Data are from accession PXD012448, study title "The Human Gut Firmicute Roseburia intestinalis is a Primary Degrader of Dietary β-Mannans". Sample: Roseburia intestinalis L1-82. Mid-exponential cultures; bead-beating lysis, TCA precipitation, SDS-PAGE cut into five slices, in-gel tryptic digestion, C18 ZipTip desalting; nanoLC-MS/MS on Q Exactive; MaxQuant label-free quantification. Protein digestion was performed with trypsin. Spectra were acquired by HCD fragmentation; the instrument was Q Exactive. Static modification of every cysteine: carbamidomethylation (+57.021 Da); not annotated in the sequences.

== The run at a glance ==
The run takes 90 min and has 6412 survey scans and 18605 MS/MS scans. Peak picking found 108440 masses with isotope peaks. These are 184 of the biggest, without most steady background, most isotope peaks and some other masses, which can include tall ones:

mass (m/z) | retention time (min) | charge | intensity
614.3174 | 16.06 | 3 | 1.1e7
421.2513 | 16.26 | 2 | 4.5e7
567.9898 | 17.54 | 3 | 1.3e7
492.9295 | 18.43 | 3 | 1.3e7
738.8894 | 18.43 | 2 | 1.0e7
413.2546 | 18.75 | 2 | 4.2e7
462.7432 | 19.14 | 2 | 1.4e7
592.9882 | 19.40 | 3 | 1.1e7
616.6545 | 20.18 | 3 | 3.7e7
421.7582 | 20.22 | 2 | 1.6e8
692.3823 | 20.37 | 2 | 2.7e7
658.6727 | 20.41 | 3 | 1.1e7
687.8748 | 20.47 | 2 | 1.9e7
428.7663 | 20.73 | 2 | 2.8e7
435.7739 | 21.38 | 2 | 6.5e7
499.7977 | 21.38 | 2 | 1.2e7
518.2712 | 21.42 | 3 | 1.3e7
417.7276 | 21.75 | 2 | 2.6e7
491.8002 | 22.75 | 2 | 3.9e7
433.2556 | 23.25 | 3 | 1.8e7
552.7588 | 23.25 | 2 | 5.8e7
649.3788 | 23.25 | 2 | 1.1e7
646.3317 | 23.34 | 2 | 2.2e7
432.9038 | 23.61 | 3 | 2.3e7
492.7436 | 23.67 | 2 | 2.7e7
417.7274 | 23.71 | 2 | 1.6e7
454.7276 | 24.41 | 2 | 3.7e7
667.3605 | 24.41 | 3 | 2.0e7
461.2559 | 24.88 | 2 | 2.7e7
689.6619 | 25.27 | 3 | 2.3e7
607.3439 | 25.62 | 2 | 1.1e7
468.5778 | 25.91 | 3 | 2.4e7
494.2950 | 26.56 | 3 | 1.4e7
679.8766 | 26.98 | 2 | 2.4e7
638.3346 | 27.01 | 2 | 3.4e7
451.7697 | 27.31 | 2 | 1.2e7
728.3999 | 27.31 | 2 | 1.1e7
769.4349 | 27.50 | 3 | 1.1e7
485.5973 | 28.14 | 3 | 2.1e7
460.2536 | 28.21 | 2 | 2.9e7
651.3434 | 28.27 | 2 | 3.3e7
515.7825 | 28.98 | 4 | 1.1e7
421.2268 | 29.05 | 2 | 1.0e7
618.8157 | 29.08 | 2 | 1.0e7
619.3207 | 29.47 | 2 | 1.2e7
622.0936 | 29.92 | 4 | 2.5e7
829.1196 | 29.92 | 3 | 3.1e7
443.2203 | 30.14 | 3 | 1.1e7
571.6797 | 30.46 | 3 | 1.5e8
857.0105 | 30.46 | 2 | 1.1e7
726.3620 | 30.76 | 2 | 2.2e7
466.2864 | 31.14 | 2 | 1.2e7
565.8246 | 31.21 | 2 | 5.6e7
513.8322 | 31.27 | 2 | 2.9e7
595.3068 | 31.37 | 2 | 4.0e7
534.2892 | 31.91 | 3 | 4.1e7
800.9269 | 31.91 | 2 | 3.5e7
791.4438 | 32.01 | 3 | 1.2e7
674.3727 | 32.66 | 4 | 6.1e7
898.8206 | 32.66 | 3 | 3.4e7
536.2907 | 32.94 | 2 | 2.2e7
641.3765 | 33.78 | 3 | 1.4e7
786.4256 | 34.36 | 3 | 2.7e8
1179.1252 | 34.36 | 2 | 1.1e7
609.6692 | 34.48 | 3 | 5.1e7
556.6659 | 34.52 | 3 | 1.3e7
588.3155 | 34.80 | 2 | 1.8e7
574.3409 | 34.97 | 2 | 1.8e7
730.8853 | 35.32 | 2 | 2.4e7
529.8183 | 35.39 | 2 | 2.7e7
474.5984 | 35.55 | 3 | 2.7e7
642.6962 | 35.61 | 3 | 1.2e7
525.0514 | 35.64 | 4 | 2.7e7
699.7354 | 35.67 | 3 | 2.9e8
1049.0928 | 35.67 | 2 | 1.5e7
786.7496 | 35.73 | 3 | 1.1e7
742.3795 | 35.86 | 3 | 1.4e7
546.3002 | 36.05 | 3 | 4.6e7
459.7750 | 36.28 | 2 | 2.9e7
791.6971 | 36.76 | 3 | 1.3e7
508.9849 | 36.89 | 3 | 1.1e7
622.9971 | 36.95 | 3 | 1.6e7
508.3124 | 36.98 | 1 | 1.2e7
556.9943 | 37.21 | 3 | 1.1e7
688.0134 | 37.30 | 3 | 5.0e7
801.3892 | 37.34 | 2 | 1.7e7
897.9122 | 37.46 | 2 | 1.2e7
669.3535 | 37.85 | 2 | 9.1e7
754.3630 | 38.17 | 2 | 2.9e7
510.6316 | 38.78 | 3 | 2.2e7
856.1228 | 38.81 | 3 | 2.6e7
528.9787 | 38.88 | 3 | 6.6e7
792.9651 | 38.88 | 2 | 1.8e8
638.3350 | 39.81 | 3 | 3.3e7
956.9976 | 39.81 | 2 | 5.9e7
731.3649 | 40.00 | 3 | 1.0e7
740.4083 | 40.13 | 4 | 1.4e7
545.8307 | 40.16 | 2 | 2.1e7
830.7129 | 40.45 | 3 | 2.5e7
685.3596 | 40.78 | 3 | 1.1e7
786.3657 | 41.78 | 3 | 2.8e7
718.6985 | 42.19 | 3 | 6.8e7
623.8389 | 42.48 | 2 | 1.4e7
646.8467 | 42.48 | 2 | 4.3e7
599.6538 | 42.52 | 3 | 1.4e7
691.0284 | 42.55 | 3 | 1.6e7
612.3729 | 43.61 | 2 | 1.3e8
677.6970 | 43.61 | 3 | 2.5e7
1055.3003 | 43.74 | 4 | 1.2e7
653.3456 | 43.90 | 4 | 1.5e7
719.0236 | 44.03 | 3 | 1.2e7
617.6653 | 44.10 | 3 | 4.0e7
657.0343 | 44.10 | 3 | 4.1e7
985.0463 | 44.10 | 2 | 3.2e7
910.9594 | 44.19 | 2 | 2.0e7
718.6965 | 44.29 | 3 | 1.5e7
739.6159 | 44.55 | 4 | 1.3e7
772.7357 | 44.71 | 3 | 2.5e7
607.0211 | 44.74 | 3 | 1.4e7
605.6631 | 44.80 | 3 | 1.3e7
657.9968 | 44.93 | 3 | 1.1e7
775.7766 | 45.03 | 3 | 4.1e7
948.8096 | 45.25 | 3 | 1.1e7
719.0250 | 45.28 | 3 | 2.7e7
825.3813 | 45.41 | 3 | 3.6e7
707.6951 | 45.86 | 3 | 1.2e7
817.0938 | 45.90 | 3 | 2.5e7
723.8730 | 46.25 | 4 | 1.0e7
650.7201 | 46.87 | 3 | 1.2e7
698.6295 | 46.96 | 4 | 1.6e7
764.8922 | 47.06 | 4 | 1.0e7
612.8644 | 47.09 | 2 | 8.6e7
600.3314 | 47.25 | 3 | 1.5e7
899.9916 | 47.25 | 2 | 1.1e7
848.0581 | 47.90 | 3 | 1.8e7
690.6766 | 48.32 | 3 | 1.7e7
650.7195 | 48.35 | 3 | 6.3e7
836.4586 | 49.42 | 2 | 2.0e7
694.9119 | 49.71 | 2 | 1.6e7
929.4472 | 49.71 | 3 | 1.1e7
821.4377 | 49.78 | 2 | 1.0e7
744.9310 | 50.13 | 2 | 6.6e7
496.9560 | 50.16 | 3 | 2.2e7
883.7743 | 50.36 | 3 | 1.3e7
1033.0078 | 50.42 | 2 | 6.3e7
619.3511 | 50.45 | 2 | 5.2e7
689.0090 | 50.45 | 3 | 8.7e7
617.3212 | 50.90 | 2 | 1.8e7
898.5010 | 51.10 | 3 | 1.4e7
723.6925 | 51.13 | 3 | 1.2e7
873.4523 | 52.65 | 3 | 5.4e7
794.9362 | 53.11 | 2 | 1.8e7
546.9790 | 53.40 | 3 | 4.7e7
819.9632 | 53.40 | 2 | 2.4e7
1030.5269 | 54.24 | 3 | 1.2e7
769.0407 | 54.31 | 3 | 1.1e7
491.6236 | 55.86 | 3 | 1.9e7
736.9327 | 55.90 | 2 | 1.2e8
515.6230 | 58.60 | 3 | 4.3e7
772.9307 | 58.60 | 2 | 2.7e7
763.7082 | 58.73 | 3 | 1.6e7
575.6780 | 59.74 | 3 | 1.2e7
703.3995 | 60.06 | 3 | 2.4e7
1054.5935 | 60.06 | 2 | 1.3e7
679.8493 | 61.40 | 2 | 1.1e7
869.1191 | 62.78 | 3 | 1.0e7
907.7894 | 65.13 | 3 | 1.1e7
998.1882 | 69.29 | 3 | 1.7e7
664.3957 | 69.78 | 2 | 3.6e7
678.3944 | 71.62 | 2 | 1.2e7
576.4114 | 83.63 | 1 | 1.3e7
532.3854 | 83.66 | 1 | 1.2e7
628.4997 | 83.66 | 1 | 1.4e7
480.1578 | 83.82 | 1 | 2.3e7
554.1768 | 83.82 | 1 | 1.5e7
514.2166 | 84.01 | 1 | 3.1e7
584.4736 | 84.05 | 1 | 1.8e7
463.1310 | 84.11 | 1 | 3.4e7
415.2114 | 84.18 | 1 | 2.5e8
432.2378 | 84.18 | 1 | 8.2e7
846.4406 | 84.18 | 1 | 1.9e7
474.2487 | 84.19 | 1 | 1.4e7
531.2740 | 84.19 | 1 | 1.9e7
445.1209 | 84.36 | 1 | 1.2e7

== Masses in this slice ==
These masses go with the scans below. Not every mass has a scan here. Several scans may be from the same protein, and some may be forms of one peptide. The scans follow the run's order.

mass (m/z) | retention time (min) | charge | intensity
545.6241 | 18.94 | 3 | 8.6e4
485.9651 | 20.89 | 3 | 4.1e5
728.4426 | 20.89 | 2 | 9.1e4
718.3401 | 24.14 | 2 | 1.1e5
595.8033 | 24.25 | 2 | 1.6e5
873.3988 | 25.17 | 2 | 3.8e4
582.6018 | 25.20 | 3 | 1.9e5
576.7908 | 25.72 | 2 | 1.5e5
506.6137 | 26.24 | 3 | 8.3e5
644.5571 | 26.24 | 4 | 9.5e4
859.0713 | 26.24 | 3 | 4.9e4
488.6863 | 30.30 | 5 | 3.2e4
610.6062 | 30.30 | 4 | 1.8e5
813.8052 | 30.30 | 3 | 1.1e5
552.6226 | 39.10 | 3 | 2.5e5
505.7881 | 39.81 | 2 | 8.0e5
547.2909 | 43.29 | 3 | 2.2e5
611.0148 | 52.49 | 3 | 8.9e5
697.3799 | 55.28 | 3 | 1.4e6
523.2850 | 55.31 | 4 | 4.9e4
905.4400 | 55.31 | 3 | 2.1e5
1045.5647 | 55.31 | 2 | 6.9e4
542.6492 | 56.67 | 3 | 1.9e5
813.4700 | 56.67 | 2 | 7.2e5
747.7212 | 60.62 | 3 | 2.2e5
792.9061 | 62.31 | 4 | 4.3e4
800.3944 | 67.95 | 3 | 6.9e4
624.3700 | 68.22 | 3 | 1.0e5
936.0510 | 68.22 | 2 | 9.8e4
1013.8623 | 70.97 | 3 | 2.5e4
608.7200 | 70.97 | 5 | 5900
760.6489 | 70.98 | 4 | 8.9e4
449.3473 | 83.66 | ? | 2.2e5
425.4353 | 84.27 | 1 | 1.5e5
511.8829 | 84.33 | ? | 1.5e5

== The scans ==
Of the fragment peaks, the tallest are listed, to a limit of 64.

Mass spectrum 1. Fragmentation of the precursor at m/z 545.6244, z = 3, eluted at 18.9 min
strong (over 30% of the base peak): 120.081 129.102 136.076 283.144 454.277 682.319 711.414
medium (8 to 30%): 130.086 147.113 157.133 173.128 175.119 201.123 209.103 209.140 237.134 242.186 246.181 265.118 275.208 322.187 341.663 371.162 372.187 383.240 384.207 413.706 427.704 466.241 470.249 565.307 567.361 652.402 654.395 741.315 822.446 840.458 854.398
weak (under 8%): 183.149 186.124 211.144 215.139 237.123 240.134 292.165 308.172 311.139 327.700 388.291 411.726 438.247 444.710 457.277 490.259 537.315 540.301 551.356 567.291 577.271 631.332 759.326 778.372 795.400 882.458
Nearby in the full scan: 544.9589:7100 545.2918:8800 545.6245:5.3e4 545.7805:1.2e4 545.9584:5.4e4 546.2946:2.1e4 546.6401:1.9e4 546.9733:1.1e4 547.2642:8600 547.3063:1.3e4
Fragment ions:
* 147.113 = y1
* 246.181 = y2
* 383.240 = y3
* 454.277 = y4
* 567.361 = y5
* 654.395 = y6
* 327.700 = y6++
* 711.414 = y7
* 840.458 = y8
* 311.139 = b2
* 567.291 = b4
* 682.319 = b5
* 341.663 = b5++
* 795.400 = b6
* 129.102 = y1-H2O
* 130.086 = y1-NH3
* 822.446 = y8-H2O
* 411.726 = y8-H2O++
* 778.372 = b6-NH3
* 283.144 = a2
* 173.128 = SI-CO internal
* 201.123 = SI internal
* 209.103 = AH internal
* 209.140 = HV-CO internal
* 237.134 = HV internal
* 292.165 = YK internal
* 308.172 = AHV internal
* 322.187 = IAH internal
* 372.187 = KQD internal
* 120.081 = imm F
* 136.076 = imm Y
Best hit: FYKQDIEGSIAHVK (prob. 99%)

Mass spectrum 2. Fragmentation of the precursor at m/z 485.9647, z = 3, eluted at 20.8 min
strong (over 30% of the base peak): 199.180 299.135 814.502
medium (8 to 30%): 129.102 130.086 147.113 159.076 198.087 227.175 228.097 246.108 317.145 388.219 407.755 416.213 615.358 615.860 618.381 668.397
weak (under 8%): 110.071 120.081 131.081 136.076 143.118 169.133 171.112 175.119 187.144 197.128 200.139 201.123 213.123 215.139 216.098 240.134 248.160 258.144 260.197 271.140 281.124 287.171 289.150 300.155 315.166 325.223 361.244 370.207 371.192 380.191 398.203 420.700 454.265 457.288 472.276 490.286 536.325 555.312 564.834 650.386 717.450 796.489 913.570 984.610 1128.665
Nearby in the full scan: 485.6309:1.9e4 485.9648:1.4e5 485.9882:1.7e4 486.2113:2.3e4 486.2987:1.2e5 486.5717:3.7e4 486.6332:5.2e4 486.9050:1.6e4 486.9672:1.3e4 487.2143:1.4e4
Fragment ions:
* 147.113 = y1
* 260.197 = y2
* 361.244 = y3
* 490.286 = y4
* 618.381 = y5
* 717.450 = y6
* 814.502 = y7
* 407.755 = y7++
* 913.570 = y8
* 457.288 = y8++
* 984.610 = y9
* 536.325 = y10++
* 1128.665 = y11
* 564.834 = y11++
* 615.358 = y12++
* 227.175 = b2
* 472.276 = b5
* 129.102 = y1-H2O
* 130.086 = y1-NH3
* 796.489 = y7-H2O
* 454.265 = b5-H2O
* 199.180 = a2
* 131.081 = TG-CO internal
* 143.118 = AV-CO internal
* 159.076 = TG internal
* 169.133 = VP-CO internal
* 171.112 = AV internal
* 187.144 = IT-CO internal
* 197.128 = VP internal
* 198.087 = GSA-H2O internal
* 215.139 = IT internal
* 216.098 = GSA internal
* 228.097 = TGS-H2O internal
* 240.134 = KE-H2O internal
* 246.108 = TGS internal
* 258.144 = KE internal
* 315.166 = GSAV internal
* 317.145 = TGSA internal
* 325.223 = PVK internal
* 555.312 = PVKET internal
* 668.397 = PVKETL internal
* 615.860 = y12++ isotope
Best hit: IITGSAVPVKETLK (prob. 99%)

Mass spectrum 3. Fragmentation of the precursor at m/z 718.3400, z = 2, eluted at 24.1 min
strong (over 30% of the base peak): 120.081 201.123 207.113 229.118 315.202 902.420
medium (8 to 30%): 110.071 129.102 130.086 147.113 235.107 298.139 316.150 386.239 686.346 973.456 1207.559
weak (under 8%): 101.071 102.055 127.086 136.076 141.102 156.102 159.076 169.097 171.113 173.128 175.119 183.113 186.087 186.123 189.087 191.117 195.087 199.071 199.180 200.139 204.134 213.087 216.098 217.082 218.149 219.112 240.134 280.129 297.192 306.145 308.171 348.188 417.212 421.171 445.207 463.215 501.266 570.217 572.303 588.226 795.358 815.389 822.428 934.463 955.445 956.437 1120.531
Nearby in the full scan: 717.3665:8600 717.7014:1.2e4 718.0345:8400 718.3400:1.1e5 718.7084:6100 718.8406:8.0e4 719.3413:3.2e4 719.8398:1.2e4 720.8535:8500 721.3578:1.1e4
Fragment ions:
* 147.113 = y1
* 218.149 = y2
* 315.202 = y3
* 386.239 = y4
* 501.266 = y5
* 572.303 = y6
* 686.346 = y7
* 815.389 = y8
* 902.420 = y9
* 973.456 = y10
* 1120.531 = y11
* 1207.559 = y12
* 229.118 = b2
* 316.150 = b3
* 463.215 = b4
* 129.102 = y1-H2O
* 130.086 = y1-NH3
* 200.139 = y2-H2O
* 297.192 = y3-H2O
* 955.445 = y10-H2O
* 956.437 = y10-NH3
* 298.139 = b3-H2O
* 445.207 = b4-H2O
* 201.123 = a2
* 141.102 = AP-CO internal
* 159.076 = AS internal
* 169.097 = AP internal
* 186.087 = NA internal
* 189.087 = SE-CO internal
* 191.117 = FA-CO internal
* 199.071 = SE-H2O internal
* 207.113 = SF-CO internal
* 217.082 = SE internal
* 219.112 = FA internal
* 235.107 = SF internal
* 240.134 = APA internal
* 306.145 = SFA internal
* 102.055 = imm E
* 120.081 = imm F
Best hit: DISFASENADAPAK (prob. 99%)

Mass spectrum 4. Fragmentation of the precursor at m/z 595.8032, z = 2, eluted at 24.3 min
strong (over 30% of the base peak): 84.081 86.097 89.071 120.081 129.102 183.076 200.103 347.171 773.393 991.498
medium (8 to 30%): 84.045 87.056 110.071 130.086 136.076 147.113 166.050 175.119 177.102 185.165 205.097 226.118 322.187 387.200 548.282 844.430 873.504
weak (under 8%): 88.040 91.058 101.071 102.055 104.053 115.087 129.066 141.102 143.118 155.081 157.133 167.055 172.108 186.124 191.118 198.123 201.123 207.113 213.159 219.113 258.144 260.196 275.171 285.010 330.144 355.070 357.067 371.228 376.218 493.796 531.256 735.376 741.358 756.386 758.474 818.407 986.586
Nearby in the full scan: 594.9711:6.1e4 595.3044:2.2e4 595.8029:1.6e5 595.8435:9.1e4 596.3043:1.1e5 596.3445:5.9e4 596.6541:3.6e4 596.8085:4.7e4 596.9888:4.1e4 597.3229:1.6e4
Fragment ions:
* 175.119 = y1
* 322.187 = y2
* 548.282 = y4
* 773.393 = y6
* 387.200 = y6++
* 844.430 = y7
* 991.498 = y8
* 200.103 = b2
* 347.171 = b3
* 531.256 = y4-NH3
* 183.076 = b2-NH3
* 330.144 = b3-NH3
* 172.108 = a2
* 191.118 = FA-CO internal
* 198.123 = PQ-CO internal
* 219.113 = FA internal
* 226.118 = PQ internal
* 84.045 = imm E-H2O
* 101.071 = imm Q
* 102.055 = imm E
* 120.081 = imm F
Best hit: AQFAPQPEFR (prob. 99%)

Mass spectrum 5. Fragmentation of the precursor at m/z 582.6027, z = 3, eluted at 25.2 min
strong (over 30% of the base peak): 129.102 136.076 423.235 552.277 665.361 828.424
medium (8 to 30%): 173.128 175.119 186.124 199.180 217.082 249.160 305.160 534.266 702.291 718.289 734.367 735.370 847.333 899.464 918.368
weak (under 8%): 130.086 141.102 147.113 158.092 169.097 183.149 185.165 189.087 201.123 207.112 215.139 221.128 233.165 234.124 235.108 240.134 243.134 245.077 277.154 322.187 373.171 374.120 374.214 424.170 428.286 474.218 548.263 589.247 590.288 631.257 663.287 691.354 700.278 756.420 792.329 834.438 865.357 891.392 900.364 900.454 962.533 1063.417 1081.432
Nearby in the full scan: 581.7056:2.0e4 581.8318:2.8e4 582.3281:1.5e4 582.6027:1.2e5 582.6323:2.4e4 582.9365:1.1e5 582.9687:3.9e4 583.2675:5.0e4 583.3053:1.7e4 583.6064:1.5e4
Fragment ions:
* 175.119 = y1
* 322.187 = y2
* 423.235 = y3
* 552.277 = y4
* 665.361 = y5
* 828.424 = y6
* 899.464 = y7
* 217.082 = b2
* 474.218 = b4
* 589.247 = b5
* 718.289 = b6
* 847.333 = b7
* 424.170 = b7++
* 918.368 = b8
* 1081.432 = b9
* 158.092 = y1-NH3
* 305.160 = y2-NH3
* 534.266 = y4-H2O
* 700.278 = b6-H2O
* 900.364 = b8-H2O
* 1063.417 = b9-H2O
* 189.087 = a2
* 207.112 = AY-CO internal
* 215.139 = IE-CO internal
* 235.108 = AY internal
* 243.134 = IE internal
* 245.077 = ED internal
* 249.160 = YI-CO internal
* 277.154 = YI internal
* 373.171 = KED internal
* 374.120 = EDE internal
* 136.076 = imm Y
Best hit: SEKEDEEAYIETFR (prob. 99%)

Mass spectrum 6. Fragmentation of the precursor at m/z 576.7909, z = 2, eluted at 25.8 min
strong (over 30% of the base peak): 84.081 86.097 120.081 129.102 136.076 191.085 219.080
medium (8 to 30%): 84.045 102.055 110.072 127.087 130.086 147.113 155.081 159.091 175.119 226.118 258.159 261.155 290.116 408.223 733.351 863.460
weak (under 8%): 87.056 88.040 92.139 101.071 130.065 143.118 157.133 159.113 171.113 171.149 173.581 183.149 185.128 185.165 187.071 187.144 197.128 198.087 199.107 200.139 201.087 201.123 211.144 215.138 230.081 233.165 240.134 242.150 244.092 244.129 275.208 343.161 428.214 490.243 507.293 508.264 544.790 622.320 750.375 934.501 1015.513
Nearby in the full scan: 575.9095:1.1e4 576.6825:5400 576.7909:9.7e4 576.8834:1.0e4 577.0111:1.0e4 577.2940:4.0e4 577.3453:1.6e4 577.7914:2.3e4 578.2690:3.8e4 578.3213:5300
Fragment ions:
* 147.113 = y1
* 261.155 = y2
* 408.223 = y3
* 507.293 = y4
* 622.320 = y5
* 750.375 = y6
* 863.460 = y7
* 934.501 = y8
* 219.080 = b2
* 290.116 = b3
* 129.102 = y1-H2O
* 130.086 = y1-NH3
* 244.129 = y2-NH3
* 733.351 = y6-NH3
* 155.081 = b2-CH4SO
* 226.118 = b3-CH4SO
* 191.085 = a2
* 544.790 = precursor-CH4SO++
* 157.133 = AI-CO internal
* 185.128 = AI internal
* 242.150 = IQ internal
* 244.092 = QD internal
* 343.161 = QDV internal
* 428.214 = AIQD internal
* 84.045 = imm Q-NH3
* 84.081 = imm K-NH3
* 86.097 = imm L/I
* 87.056 = imm N
* 88.040 = imm D
* 101.071 = imm Q
* 120.081 = imm F
Best hit: M(ox)AAIQDVFNK (prob. 99%)

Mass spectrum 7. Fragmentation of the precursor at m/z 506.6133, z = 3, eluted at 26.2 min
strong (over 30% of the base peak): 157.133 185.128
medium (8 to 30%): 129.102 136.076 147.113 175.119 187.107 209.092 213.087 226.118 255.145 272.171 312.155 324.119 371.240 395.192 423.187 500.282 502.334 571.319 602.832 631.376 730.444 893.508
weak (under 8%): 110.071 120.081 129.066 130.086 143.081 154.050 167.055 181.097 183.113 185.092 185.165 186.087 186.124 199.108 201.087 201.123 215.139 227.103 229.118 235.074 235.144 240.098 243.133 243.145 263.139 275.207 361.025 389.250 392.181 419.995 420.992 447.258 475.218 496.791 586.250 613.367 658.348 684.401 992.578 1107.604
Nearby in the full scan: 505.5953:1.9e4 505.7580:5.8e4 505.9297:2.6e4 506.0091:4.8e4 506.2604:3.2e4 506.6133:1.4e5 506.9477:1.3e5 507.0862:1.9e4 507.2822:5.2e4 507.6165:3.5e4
Fragment ions:
* 147.113 = y1
* 275.207 = y2
* 389.250 = y3
* 502.334 = y4
* 631.376 = y5
* 730.444 = y6
* 893.508 = y7
* 447.258 = y7++
* 992.578 = y8
* 496.791 = y8++
* 1107.604 = y9
* 602.832 = y10++
* 185.128 = b2
* 129.102 = y1-H2O
* 130.086 = y1-NH3
* 371.240 = y3-H2O
* 613.367 = y5-H2O
* 658.348 = y11-H2O++
* 157.133 = a2
* 185.092 = PD-CO internal
* 199.108 = EP-CO internal
* 201.123 = VE-CO internal
* 209.092 = EP-H2O internal
* 213.087 = PD internal
* 215.139 = IE-CO internal
* 227.103 = EP internal
* 229.118 = VE internal
* 235.144 = VY-CO internal
* 243.133 = IE internal
* 243.145 = NK internal
* 263.139 = VY internal
* 312.155 = PDV internal
* 392.181 = YVE internal
* 475.218 = PDVY internal
* 136.076 = imm Y
Best hit: AIEPDVYVELNKK (prob. 99%)

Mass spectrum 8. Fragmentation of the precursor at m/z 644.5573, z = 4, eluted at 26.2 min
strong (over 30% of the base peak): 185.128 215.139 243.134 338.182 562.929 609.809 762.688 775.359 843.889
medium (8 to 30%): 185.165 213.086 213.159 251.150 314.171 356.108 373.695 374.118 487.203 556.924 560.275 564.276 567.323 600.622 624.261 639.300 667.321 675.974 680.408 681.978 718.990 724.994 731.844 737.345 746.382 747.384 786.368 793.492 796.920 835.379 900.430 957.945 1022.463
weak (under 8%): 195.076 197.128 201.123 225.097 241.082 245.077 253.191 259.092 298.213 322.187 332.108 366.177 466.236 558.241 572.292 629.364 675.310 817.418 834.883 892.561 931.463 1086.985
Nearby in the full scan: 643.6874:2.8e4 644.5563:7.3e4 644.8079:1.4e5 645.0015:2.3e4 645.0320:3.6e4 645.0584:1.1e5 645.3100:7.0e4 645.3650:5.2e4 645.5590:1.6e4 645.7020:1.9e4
Fragment ions: no ion series assigned
Best hit: unassigned

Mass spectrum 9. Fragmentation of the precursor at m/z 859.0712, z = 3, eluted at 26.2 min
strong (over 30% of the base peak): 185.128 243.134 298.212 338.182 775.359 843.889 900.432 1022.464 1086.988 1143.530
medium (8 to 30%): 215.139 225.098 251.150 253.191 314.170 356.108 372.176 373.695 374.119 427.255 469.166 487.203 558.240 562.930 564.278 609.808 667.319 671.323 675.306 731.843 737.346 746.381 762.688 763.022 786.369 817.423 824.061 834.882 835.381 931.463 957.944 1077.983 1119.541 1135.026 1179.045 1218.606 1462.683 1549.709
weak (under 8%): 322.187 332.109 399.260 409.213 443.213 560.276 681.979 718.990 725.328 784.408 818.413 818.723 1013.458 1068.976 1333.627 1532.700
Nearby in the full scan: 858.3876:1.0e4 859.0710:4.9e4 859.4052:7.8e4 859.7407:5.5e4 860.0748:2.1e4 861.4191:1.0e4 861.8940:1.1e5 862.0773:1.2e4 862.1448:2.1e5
Fragment ions: no ion series assigned
Best hit: no peptide assigned

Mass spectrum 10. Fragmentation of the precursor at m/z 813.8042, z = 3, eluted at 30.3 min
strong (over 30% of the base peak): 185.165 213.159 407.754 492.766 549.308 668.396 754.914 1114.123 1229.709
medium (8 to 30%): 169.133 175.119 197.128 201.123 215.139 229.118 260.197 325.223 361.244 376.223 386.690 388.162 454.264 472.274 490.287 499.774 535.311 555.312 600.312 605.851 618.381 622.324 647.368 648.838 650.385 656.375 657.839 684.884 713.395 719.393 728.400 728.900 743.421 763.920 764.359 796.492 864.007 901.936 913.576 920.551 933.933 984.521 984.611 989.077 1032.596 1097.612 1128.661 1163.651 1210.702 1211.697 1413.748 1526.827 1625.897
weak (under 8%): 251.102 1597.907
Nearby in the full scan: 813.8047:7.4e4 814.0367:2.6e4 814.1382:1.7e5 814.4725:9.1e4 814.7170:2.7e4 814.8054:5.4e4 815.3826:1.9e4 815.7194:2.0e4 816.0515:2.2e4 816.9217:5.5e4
Compared with scan 2, this peptide measures about 983.52 Da heavier. Recurring here: scan 2's y2, y3, y4, y5, y7++, y8, y9 and y11. Shifted by that mass: that scan's b2 to 1210.702 (b10 here).
Fragment ions:
* 260.197 = y2
* 361.244 = y3
* 490.287 = y4
* 618.381 = y5
* 407.754 = y7++
* 913.576 = y8
* 984.611 = y9
* 1128.661 = y11
* 1229.709 = y12
* 864.007 = y16++
* 920.551 = y17++
* 989.077 = y18++
* 1032.596 = y19++
* 1114.123 = y20++
* 1163.651 = y21++
* 213.159 = b2
* 376.223 = b3
* 600.312 = b5
* 713.395 = b6
* 984.521 = b8
* 492.766 = b8++
* 1097.612 = b9
* 549.308 = b9++
* 1210.702 = b10
* 605.851 = b10++
* 656.375 = b11++
* 684.884 = b12++
* 728.400 = b13++
* 1526.827 = b14
* 763.920 = b14++
* 1625.897 = b15
* 472.274 = y4-H2O
* 796.492 = y7-H2O
* 1211.697 = y12-H2O
* 647.368 = b11-H2O++
* 719.393 = b13-H2O++
* 754.914 = b14-H2O++
* 185.165 = a2
* 1597.907 = a15
* 169.133 = VP-CO internal
* 197.128 = VP internal
* 201.123 = ID-CO internal
* 215.139 = IT internal
* 229.118 = ID internal
* 251.102 = YS internal
* 325.223 = PVK internal
* 388.162 = YSH internal
* 454.264 = PVKE internal
* 555.312 = PVKET internal
* 668.396 = PVKETL internal
* 728.900 = b13++ isotope
Best hit: LVYSHIDRIITGSAVPVKETLK (prob. 99%)

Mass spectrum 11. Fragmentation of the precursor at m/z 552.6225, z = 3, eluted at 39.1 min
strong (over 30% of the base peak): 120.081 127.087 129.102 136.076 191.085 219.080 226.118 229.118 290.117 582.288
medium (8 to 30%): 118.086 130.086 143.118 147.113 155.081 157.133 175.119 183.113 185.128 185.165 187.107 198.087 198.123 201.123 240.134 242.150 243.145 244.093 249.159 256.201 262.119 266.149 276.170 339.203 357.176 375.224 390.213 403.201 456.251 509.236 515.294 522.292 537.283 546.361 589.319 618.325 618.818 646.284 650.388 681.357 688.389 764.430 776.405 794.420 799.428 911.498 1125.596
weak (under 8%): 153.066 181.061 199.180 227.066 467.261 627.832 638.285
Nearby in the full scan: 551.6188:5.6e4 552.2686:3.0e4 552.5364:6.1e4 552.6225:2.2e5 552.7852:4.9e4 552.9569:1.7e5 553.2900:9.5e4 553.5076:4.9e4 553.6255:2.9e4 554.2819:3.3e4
Against scan 6, this peptide measures about 503.28 Da heavier. The peaks in common include that scan's b2 and b3. Moved by the same mass: scan 6's y1 to 650.388 (y5 here), y2 to 764.430 (y6 here), y3 to 911.498 (y7 here), y5 to 1125.596 (y9 here).
Fragment ions:
* 118.086 = y1
* 375.224 = y3
* 522.292 = y4
* 650.388 = y5
* 764.430 = y6
* 911.498 = y7
* 456.251 = y7++
* 1125.596 = y9
* 219.080 = b2
* 290.117 = b3
* 403.201 = b4
* 646.284 = b6
* 229.118 = y2-H2O
* 618.325 = y10-H2O++
* 618.818 = y10-NH3++
* 155.081 = b2-CH4SO
* 226.118 = b3-CH4SO
* 339.203 = b4-CH4SO
* 467.261 = b5-CH4SO
* 582.288 = b6-CH4SO
* 681.357 = b7-CH4SO
* 191.085 = a2
* 262.119 = a3
* 157.133 = AI-CO internal
* 185.128 = AI internal
* 242.150 = IQ internal
* 243.145 = NK internal
* 244.093 = QD internal
* 276.170 = KF internal
* 357.176 = IQD internal
* 390.213 = FNK internal
* 537.283 = FNKF internal
* 120.081 = imm F
Best hit: M(ox)AAIQDVFNKFKEV (prob. 99%)

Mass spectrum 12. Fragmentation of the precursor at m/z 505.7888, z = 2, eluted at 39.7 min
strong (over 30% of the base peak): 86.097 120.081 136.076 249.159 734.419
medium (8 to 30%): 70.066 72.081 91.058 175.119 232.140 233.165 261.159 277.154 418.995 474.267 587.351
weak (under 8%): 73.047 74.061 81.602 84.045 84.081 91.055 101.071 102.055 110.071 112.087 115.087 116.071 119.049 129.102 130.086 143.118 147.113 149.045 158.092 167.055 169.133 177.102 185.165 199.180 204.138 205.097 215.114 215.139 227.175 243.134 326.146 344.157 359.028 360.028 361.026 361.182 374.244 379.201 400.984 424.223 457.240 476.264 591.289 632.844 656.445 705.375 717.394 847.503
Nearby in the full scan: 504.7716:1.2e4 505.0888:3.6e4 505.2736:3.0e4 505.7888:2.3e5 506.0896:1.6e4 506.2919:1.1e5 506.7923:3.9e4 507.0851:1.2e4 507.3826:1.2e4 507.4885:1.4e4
Fragment ions:
* 175.119 = y1
* 232.140 = y2
* 361.182 = y3
* 474.267 = y4
* 587.351 = y5
* 734.419 = y6
* 847.503 = y7
* 277.154 = b2
* 424.223 = b3
* 158.092 = y1-NH3
* 215.114 = y2-NH3
* 344.157 = y3-NH3
* 457.240 = y4-NH3
* 717.394 = y6-NH3
* 249.159 = a2
* 199.180 = II-CO internal
* 215.139 = IE-CO internal
* 227.175 = II internal
* 233.165 = LF-CO internal
* 243.134 = IE internal
* 261.159 = LF internal
* 374.244 = LFI internal
* 84.045 = imm E-H2O
* 86.097 = imm L/I
* 102.055 = imm E
* 112.087 = imm R-NH3
* 120.081 = imm F
* 136.076 = imm Y
Best hit: YLFIIEGR (prob. 99%)

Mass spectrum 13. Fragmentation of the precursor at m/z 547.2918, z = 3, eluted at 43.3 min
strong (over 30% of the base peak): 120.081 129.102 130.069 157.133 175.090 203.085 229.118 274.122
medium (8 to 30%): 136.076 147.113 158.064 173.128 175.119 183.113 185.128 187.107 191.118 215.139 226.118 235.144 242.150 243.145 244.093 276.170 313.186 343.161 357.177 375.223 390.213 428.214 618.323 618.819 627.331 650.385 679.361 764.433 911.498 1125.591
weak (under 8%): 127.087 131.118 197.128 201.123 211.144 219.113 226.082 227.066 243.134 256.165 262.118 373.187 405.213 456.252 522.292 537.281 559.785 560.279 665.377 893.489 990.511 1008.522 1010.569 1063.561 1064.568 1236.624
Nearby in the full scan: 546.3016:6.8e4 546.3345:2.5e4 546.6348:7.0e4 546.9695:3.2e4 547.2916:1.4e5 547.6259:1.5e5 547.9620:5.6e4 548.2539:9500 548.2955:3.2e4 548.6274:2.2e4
Compared with scan 11, this peptide measures about 15.99 Da lighter. Recurring here: that scan's y3, y4, y5, y6, y7, y7++ and y9. Shifted by that mass: scan 11's b2 to 203.085, b3 to 274.122.
Fragment ions:
* 375.223 = y3
* 522.292 = y4
* 650.385 = y5
* 764.433 = y6
* 911.498 = y7
* 456.252 = y7++
* 1010.569 = y8
* 1125.591 = y9
* 627.331 = y10++
* 203.085 = b2
* 274.122 = b3
* 559.785 = b10++
* 229.118 = y2-H2O
* 893.489 = y7-H2O
* 1236.624 = y10-NH3
* 618.323 = y10-H2O++
* 618.819 = y10-NH3++
* 175.090 = a2
* 157.133 = AI-CO internal
* 185.128 = AI internal
* 242.150 = IQ internal
* 243.145 = NK internal
* 244.093 = QD internal
* 256.165 = AAI internal
* 262.118 = FN internal
* 276.170 = KF internal
* 313.186 = AIQ internal
* 343.161 = QDV internal
* 357.177 = IQD internal
* 390.213 = FNK internal
* 405.213 = FKE internal
* 428.214 = AIQD internal
* 537.281 = FNKF internal
* 120.081 = imm F
Best hit: MAAIQDVFNKFKEV (prob. 99%)

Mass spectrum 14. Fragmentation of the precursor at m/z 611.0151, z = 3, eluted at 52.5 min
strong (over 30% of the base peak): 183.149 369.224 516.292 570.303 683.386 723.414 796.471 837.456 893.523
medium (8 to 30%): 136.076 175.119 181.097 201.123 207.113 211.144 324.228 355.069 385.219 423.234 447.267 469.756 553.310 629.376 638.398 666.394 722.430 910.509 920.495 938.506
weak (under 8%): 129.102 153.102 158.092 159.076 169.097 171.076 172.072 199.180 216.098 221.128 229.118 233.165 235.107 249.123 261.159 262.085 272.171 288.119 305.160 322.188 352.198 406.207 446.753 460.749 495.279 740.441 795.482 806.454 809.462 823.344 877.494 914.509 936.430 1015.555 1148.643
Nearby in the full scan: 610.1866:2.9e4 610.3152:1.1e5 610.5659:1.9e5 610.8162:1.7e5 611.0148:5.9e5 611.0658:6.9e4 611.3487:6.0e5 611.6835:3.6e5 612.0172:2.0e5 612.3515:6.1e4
Fragment ions:
* 175.119 = y1
* 322.188 = y2
* 423.234 = y3
* 570.303 = y4
* 683.386 = y5
* 796.471 = y6
* 893.523 = y7
* 447.267 = y7++
* 229.118 = b2
* 385.219 = b3
* 553.310 = b5
* 666.394 = b6
* 723.414 = b7
* 837.456 = b8
* 938.506 = b9
* 469.756 = b9++
* 1148.643 = b11
* 158.092 = y1-NH3
* 305.160 = y2-NH3
* 406.207 = y3-NH3
* 920.495 = b9-H2O
* 460.749 = b9-H2O++
* 201.123 = a2
* 638.398 = a6
* 809.462 = a8
* 910.509 = a9
* 169.097 = PA internal
* 172.072 = GN internal
* 183.149 = PI-CO internal
* 211.144 = PI internal
* 216.098 = NT internal
* 221.128 = FT-CO internal
* 233.165 = LF-CO internal
* 249.123 = FT internal
* 261.159 = LF internal
* 324.228 = PIL internal
Best hit: DLRPALGNTPILFTFR (prob. 99%)

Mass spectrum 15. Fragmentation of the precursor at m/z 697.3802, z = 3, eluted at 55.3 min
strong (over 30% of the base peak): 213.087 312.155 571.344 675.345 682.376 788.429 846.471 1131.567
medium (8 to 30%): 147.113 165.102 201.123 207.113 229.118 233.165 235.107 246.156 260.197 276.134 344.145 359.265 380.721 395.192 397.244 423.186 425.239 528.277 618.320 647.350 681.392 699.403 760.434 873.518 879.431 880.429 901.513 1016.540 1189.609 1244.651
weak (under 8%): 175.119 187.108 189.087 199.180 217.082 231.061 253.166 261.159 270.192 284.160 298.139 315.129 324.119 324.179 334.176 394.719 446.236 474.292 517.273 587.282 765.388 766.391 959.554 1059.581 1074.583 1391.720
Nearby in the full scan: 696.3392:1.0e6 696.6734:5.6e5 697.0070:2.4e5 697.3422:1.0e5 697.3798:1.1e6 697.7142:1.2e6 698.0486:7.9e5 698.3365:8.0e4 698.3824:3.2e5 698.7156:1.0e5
Fragment ions:
* 147.113 = y1
* 260.197 = y2
* 359.265 = y3
* 474.292 = y4
* 571.344 = y5
* 699.403 = y6
* 846.471 = y7
* 959.554 = y8
* 1074.583 = y9
* 1189.609 = y10
* 270.192 = b2
* 528.277 = b4
* 675.345 = b5
* 788.429 = b6
* 394.719 = b6++
* 901.513 = b7
* 1016.540 = b8
* 1131.567 = b9
* 1244.651 = b10
* 1391.720 = b11
* 681.392 = y6-H2O
* 682.376 = y6-NH3
* 253.166 = b2-NH3
* 647.350 = a5
* 760.434 = a6
* 873.518 = a7
* 201.123 = ID-CO internal
* 213.087 = PD internal
* 229.118 = ID internal
* 231.061 = DD internal
* 233.165 = FL-CO internal
* 261.159 = FL internal
* 276.134 = FQ internal
* 312.155 = PDV internal
* 344.145 = IDD internal
* 425.239 = PDVI internal
Best hit: LREEFLIDDLFQPDVIK (prob. 99%)
Likely also present: SFVAGADISEMVNFTAAEAR/3 at m/z 696.00, with y1 175.119, b2 235.107, y2 246.156, b3 334.176, y4 446.236, y5 517.273, y6 618.320, y7 765.388, y8 879.431

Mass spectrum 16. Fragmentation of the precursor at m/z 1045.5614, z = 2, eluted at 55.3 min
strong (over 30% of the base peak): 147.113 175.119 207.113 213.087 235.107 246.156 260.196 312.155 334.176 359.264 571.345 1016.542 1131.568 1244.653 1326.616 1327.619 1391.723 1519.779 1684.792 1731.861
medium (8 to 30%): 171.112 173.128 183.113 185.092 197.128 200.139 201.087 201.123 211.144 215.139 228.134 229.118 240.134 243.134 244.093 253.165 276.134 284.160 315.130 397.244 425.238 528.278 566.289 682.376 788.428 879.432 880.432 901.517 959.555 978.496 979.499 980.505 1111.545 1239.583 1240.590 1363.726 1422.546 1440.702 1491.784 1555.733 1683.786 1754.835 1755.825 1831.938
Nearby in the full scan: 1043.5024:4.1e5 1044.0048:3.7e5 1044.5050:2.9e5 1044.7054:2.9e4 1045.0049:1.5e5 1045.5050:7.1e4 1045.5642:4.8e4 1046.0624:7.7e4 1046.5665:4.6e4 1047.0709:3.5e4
The same neutral mass as scan 15, at another charge and at about the same time. Shared peaks include that scan's b9, b10, b11, y1, y2, y3, y5 and y8.
Fragment ions:
* 147.113 = y1
* 260.196 = y2
* 359.264 = y3
* 571.345 = y5
* 959.555 = y8
* 528.278 = b4
* 788.428 = b6
* 901.517 = b7
* 1016.542 = b8
* 1131.568 = b9
* 566.289 = b9++
* 1244.653 = b10
* 1391.723 = b11
* 1519.779 = b12
* 1731.861 = b14
* 682.376 = y6-NH3
* 980.505 = y16-NH3++
* 253.165 = b2-NH3
* 1363.726 = a11
* 1491.784 = a12
* 312.155 = PDV internal
* 425.238 = PDVI internal
Best hit: LREEFLIDDLFQPDVIK (prob. 99%)

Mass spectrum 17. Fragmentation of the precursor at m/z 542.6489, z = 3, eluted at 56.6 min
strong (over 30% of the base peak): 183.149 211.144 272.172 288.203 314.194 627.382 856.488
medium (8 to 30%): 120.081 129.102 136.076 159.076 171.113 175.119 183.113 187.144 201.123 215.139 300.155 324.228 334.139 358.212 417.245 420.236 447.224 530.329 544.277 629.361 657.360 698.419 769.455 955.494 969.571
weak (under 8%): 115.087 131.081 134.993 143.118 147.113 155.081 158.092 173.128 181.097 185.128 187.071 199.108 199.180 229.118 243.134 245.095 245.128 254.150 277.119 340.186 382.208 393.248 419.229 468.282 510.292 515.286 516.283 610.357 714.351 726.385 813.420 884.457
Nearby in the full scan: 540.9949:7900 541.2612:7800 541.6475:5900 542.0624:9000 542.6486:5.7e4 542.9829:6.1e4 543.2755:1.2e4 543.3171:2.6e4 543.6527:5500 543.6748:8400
Fragment ions:
* 175.119 = y1
* 288.203 = y2
* 417.245 = y3
* 530.329 = y4
* 627.382 = y5
* 314.194 = y5++
* 698.419 = y6
* 769.455 = y7
* 856.488 = y8
* 969.571 = y9
* 171.113 = b2
* 300.155 = b3
* 447.224 = b4
* 544.277 = b5
* 657.360 = b6
* 158.092 = y1-NH3
* 610.357 = y5-NH3
* 420.236 = y8-NH3++
* 143.118 = a2
* 419.229 = a4
* 516.283 = a5
* 629.361 = a6
* 131.081 = SA-CO internal
* 159.076 = SA internal
* 173.128 = IS-CO internal
* 183.113 = IS-H2O internal
* 183.149 = PI-CO internal
* 187.071 = GE internal
* 201.123 = IS internal
* 211.144 = PI internal
* 215.139 = IE-CO internal
* 243.134 = IE internal
* 245.128 = FP internal
* 277.119 = EF internal
* 324.228 = PII internal
* 334.139 = GEF internal
* 340.186 = PIE internal
* 358.212 = FPI internal
* 120.081 = imm F
Best hit: LGEFPIISAAPIELR (prob. 99%)

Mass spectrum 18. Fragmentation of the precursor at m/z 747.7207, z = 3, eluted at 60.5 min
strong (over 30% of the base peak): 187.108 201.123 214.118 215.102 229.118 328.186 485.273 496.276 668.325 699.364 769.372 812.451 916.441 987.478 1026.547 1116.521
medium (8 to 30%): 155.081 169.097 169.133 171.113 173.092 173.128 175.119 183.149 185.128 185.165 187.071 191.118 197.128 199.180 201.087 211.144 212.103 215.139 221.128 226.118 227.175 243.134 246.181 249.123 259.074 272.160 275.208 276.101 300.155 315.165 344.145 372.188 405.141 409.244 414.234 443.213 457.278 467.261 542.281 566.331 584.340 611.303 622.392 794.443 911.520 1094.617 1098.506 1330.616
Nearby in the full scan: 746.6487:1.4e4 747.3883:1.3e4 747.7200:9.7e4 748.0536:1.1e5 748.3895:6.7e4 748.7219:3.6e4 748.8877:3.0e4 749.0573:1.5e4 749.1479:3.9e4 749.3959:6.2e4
Fragment ions:
* 246.181 = y2
* 409.244 = y3
* 496.276 = y4
* 611.303 = y5
* 668.325 = y6
* 769.372 = y7
* 916.441 = y8
* 987.478 = y9
* 1116.521 = y10
* 1330.616 = y12
* 214.118 = b3
* 315.165 = b4
* 372.188 = b5
* 485.273 = b6
* 584.340 = b7
* 699.364 = b8
* 812.451 = b9
* 911.520 = b10
* 1026.547 = b11
* 1098.506 = y10-H2O
* 467.261 = b6-H2O
* 566.331 = b7-H2O
* 794.443 = b9-H2O
* 457.278 = a6
* 155.081 = AT-H2O internal
* 171.113 = GL internal
* 173.092 = AT internal
* 187.108 = VD-CO internal
* 201.087 = EA internal
* 201.123 = DL-CO internal
* 215.102 = VD internal
* 221.128 = FT-CO internal
* 229.118 = DL internal
* 249.123 = FT internal
* 272.160 = TGL internal
* 300.155 = VEA internal
* 328.186 = LVD internal
* 344.145 = DVE internal
* 443.213 = DLVD internal
Best hit: AAATGLVDLVDVEAFTGDSYVK (prob. 99%)

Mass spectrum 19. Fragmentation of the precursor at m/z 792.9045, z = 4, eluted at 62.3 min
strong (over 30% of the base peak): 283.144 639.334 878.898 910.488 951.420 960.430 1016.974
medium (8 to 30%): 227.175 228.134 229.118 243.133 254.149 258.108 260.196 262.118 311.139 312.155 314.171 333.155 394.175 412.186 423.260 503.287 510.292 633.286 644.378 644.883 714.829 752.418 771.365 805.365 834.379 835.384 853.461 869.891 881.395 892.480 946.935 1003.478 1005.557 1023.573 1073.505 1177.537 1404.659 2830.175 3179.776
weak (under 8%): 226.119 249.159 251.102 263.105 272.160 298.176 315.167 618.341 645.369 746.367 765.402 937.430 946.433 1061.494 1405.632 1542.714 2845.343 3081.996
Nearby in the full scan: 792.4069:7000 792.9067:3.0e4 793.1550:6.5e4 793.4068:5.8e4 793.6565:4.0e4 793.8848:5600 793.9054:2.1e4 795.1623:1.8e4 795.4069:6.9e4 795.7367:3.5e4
Fragment ions:
* 260.196 = y2
* 423.260 = y3
* 510.292 = y4
* 639.334 = y5
* 752.418 = y6
* 853.461 = y7
* 910.488 = y8
* 1023.573 = y9
* 311.139 = b2
* 412.186 = b3
* 834.379 = b7
* 1061.494 = b9
* 835.384 = b14++
* 878.898 = b15++
* 960.430 = b16++
* 1016.974 = b17++
* 1073.505 = b18++
* 892.480 = y8-H2O
* 1005.557 = y9-H2O
* 503.287 = y9-H2O++
* 394.175 = b3-H2O
* 869.891 = b15-H2O++
* 951.420 = b16-H2O++
* 283.144 = a2
* 227.175 = LL internal
* 228.134 = QV internal
* 229.118 = DL internal
* 243.133 = LE internal
* 251.102 = SY internal
* 254.149 = TVA-H2O internal
* 272.160 = TVA internal
Best hit: YFTVADHQVDLDHQSYLLIGTLESYLK (prob. 99%)

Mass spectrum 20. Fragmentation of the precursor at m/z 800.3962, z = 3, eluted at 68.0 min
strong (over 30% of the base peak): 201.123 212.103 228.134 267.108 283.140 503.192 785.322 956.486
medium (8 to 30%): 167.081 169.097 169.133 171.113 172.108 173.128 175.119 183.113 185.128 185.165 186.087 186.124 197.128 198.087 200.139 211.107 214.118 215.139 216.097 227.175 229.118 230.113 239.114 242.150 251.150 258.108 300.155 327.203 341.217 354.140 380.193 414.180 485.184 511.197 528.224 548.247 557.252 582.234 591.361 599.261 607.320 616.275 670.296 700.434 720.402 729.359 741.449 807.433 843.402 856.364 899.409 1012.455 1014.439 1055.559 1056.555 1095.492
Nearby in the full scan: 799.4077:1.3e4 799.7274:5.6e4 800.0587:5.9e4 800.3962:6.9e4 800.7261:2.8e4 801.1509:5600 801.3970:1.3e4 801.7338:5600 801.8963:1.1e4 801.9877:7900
Fragment ions:
* 503.192 = y4
* 616.275 = y5
* 729.359 = y6
* 843.402 = y7
* 956.486 = y8
* 1055.559 = y9
* 230.113 = b3
* 899.409 = b10
* 1014.439 = b11
* 485.184 = y4-H2O
* 212.103 = b3-H2O
* 258.108 = AAD internal
* 283.140 = PGQ internal
* 300.155 = ADL internal
* 327.203 = VLN internal
* 341.217 = LNL internal
* 354.140 = HES internal
* 380.193 = IHE internal
* 414.180 = PGQM internal
* 528.224 = PGQMN internal
* 599.261 = PGQMNA internal
* 1056.555 = y9 isotope
Best hit: ASAPGQMNAADLNTVLNLIHESM isolated at M+2 (prob. 85%)

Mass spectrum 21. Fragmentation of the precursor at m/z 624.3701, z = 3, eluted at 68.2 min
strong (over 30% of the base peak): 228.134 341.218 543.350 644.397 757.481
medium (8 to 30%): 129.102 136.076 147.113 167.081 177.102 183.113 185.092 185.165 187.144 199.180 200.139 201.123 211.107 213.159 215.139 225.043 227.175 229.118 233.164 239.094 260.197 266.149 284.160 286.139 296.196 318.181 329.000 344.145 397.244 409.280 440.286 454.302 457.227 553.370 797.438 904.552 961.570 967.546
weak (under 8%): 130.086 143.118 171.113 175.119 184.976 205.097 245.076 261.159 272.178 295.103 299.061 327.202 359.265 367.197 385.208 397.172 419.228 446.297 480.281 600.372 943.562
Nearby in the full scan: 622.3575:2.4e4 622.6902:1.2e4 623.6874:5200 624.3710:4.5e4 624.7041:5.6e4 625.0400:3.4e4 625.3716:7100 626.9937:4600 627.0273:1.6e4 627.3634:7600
Fragment ions:
* 147.113 = y1
* 260.197 = y2
* 359.265 = y3
* 446.297 = y4
* 543.350 = y5
* 272.178 = y5++
* 644.397 = y6
* 757.481 = y7
* 904.552 = y8
* 961.570 = y9
* 228.134 = b2
* 341.218 = b3
* 454.302 = b4
* 553.370 = b5
* 797.438 = b7
* 967.546 = b9
* 129.102 = y1-H2O
* 130.086 = y1-NH3
* 215.139 = y4-NH3++
* 943.562 = y9-H2O
* 211.107 = b2-NH3
* 200.139 = a2
* 143.118 = LG-CO internal
* 167.081 = PS-H2O internal
* 171.113 = LG internal
* 177.102 = GF-CO internal
* 185.092 = PS internal
* 185.165 = IV-CO internal
* 199.180 = II-CO internal
* 201.123 = VE-CO internal
* 205.097 = GF internal
* 213.159 = IV internal
* 227.175 = II internal
* 229.118 = VE internal
* 233.164 = FL-CO internal
* 245.076 = ED internal
* 261.159 = FL internal
* 266.149 = PSV-H2O internal
* 284.160 = PSV internal
* 286.139 = DLG internal
* 318.181 = LGF internal
* 344.145 = VED internal
* 385.208 = TPSV internal
* 397.244 = PSVL internal
* 419.228 = GFLT internal
* 440.286 = NIIV internal
* 457.227 = IVED internal
Best hit: LNIIVEDLGFLTPSVLK (prob. 99%)

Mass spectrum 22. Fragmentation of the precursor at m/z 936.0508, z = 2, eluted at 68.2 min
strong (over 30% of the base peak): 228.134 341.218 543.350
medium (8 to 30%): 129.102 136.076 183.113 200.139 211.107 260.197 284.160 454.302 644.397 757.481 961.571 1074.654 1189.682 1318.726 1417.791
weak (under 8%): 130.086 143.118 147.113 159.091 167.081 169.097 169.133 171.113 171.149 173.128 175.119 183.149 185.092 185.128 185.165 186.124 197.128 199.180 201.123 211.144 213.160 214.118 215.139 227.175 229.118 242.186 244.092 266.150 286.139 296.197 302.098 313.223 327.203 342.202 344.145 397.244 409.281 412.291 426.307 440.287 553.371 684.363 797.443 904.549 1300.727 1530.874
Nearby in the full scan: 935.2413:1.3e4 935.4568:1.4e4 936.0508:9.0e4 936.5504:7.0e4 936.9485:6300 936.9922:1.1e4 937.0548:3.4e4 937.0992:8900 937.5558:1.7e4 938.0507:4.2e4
Same neutral mass as scan 21, in a different charge state and at about the same time. Shared peaks include scan 21's b7, y1, y2, y5, y6, y7, y8 and y9.
Fragment ions:
* 147.113 = y1
* 260.197 = y2
* 543.350 = y5
* 644.397 = y6
* 757.481 = y7
* 904.549 = y8
* 961.571 = y9
* 1074.654 = y10
* 1189.682 = y11
* 1318.726 = y12
* 1417.791 = y13
* 1530.874 = y14
* 228.134 = b2
* 341.218 = b3
* 454.302 = b4
* 553.371 = b5
* 797.443 = b7
* 129.102 = y1-H2O
* 130.086 = y1-NH3
* 242.186 = y2-H2O
* 211.107 = b2-NH3
* 200.139 = a2
* 313.223 = a3
* 426.307 = a4
* 143.118 = LG-CO internal
* 167.081 = PS-H2O internal
* 171.113 = LG internal
* 185.092 = PS internal
* 185.165 = IV-CO internal
* 197.128 = LT-H2O internal
* 199.180 = II-CO internal
* 201.123 = VE-CO internal
* 213.160 = IV internal
* 215.139 = LT internal
* 227.175 = II internal
* 229.118 = VE internal
* 266.150 = PSV-H2O internal
* 284.160 = PSV internal
* 286.139 = DLG internal
* 342.202 = IVE internal
* 344.145 = VED internal
* 397.244 = PSVL internal
* 440.287 = NIIV internal
Best hit: LNIIVEDLGFLTPSVLK (prob. 99%)

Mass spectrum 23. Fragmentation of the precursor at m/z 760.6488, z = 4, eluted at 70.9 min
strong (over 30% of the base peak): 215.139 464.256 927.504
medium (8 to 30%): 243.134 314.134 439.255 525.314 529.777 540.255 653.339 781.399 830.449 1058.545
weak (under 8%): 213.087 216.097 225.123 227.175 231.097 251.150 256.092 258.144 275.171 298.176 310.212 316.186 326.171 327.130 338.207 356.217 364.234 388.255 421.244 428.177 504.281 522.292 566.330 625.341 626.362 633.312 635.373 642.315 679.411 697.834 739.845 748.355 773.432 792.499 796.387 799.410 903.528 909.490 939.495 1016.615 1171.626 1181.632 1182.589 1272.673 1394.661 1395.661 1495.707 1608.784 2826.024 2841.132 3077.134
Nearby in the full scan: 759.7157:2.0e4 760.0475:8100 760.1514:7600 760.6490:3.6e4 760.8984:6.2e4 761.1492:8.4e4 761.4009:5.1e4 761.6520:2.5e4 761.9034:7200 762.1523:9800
Fragment ions:
* 275.171 = y2
* 388.255 = y3
* 525.314 = y4
* 626.362 = y5
* 773.432 = y6
* 830.449 = y7
* 927.504 = y8
* 464.256 = y8++
* 1058.545 = y9
* 529.777 = y9++
* 1171.626 = y10
* 1272.673 = y11
* 243.134 = b2
* 356.217 = b3
* 258.144 = y2-NH3
* 909.490 = y8-H2O
* 225.123 = b2-H2O
* 338.207 = b3-H2O
* 439.255 = b4-H2O
* 903.528 = b8-H2O
* 1016.615 = b9-H2O
* 215.139 = a2
* 213.087 = TE-H2O internal
* 216.097 = NT internal
* 227.175 = LL internal
* 231.097 = TE internal
* 251.150 = LH internal
* 298.176 = LTT-H2O internal
* 316.186 = LTT internal
* 364.234 = ILH internal
* 540.255 = PGFTH internal
* 653.339 = PGFTHL internal
Best hit: ELLTTILHIMEENTETIMPGFTHLQK (prob. 90%)

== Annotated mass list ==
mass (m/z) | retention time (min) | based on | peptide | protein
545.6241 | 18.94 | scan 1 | FYKQDIEGSIAHVK | argH
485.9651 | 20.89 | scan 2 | IITGSAVPVKETLK | kduI
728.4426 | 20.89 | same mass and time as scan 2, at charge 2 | IITGSAVPVKETLK | kduI
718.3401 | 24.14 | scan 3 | DISFASENADAPAK | kduI
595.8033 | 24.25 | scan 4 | AQFAPQPEFR | SCP2 domain-containing protein (C7G5S2)
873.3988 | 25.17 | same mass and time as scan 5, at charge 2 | SEKEDEEAYIETFR | SCP2 domain-containing protein (C7G5S2)
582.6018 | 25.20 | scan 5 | SEKEDEEAYIETFR | SCP2 domain-containing protein (C7G5S2)
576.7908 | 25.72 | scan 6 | M(ox)AAIQDVFNK | Putative ACR, COG1399 (C7GEW9)
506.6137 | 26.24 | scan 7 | AIEPDVYVELNKK | aroD
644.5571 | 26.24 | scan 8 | unknown | -
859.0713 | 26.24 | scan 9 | unknown | -
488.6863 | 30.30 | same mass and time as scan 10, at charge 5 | LVYSHIDRIITGSAVPVKETLK | kduI
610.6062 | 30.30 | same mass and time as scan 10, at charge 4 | LVYSHIDRIITGSAVPVKETLK | kduI
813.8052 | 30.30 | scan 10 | LVYSHIDRIITGSAVPVKETLK | kduI
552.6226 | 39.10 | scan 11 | M(ox)AAIQDVFNKFKEV | Putative ACR, COG1399 (C7GEW9)
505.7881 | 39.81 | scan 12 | YLFIIEGR | SCP2 domain-containing protein (C7G5S2)
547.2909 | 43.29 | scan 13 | MAAIQDVFNKFKEV | Putative ACR, COG1399 (C7GEW9)
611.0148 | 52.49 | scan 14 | DLRPALGNTPILFTFR | aroD
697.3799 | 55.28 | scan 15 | LREEFLIDDLFQPDVIK | kduI
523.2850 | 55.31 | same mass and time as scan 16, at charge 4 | LREEFLIDDLFQPDVIK | kduI
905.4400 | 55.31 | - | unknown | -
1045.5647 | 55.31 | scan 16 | LREEFLIDDLFQPDVIK | kduI
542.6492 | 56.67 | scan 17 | LGEFPIISAAPIELR | Putative ACR, COG1399 (C7GEW9)
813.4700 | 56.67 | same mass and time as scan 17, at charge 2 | LGEFPIISAAPIELR | Putative ACR, COG1399 (C7GEW9)
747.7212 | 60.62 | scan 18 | AAATGLVDLVDVEAFTGDSYVK | aroD
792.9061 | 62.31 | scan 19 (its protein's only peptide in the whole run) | YFTVADHQVDLDHQSYLLIGTLESYLK | Guanylate kinase (C7G971) (rests on one peptide)
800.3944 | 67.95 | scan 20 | ASAPGQMNAADLNTVLNLIHESM isolated at M+2 | aroD
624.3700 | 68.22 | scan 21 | LNIIVEDLGFLTPSVLK | 4-alpha-glucanotransferase (A0AAQ2UD43)
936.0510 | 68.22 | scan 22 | LNIIVEDLGFLTPSVLK | 4-alpha-glucanotransferase (A0AAQ2UD43)
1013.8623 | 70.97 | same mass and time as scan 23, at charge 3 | ELLTTILHIMEENTETIMPGFTHLQK | argH
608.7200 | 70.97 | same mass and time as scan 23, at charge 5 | ELLTTILHIMEENTETIMPGFTHLQK | argH
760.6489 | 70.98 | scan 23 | ELLTTILHIMEENTETIMPGFTHLQK | argH
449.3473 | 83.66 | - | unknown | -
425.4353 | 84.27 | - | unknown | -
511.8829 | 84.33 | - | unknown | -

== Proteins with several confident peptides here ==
- Scans 1 and 23: 2 peptides of Argininosuccinate lyase (argH, C7GFF3). These scans cover residues 43-56 and 147-172 of its 474 residues.
- Scans 2, 3, 10, 15 and 16: 4 peptides of 4-deoxy-L-threo-5-hexosulose-uronate ketol-isomerase (kduI, C7G7K5). These scans cover residues 20-58 and 110-123 of its 287 residues.
- Scans 4, 5 and 12: 3 peptides of SCP2 domain-containing protein (RIL182_03879, C7G5S2). These scans cover residues 225-248 and 251-258 of its 331 residues.
- Scans 6, 11, 13 and 17: 3 peptides of Putative ACR, COG1399 (RIL182_03079, C7GEW9). These scans cover residues 31-45 and 161-174 of its 174 residues.
- Scans 7, 14, 18 and 20: 4 peptides of 3-dehydroquinate dehydratase (aroD, C7G8S5). These scans cover residues 68-83, 92-126 and 232-254 of its 254 residues.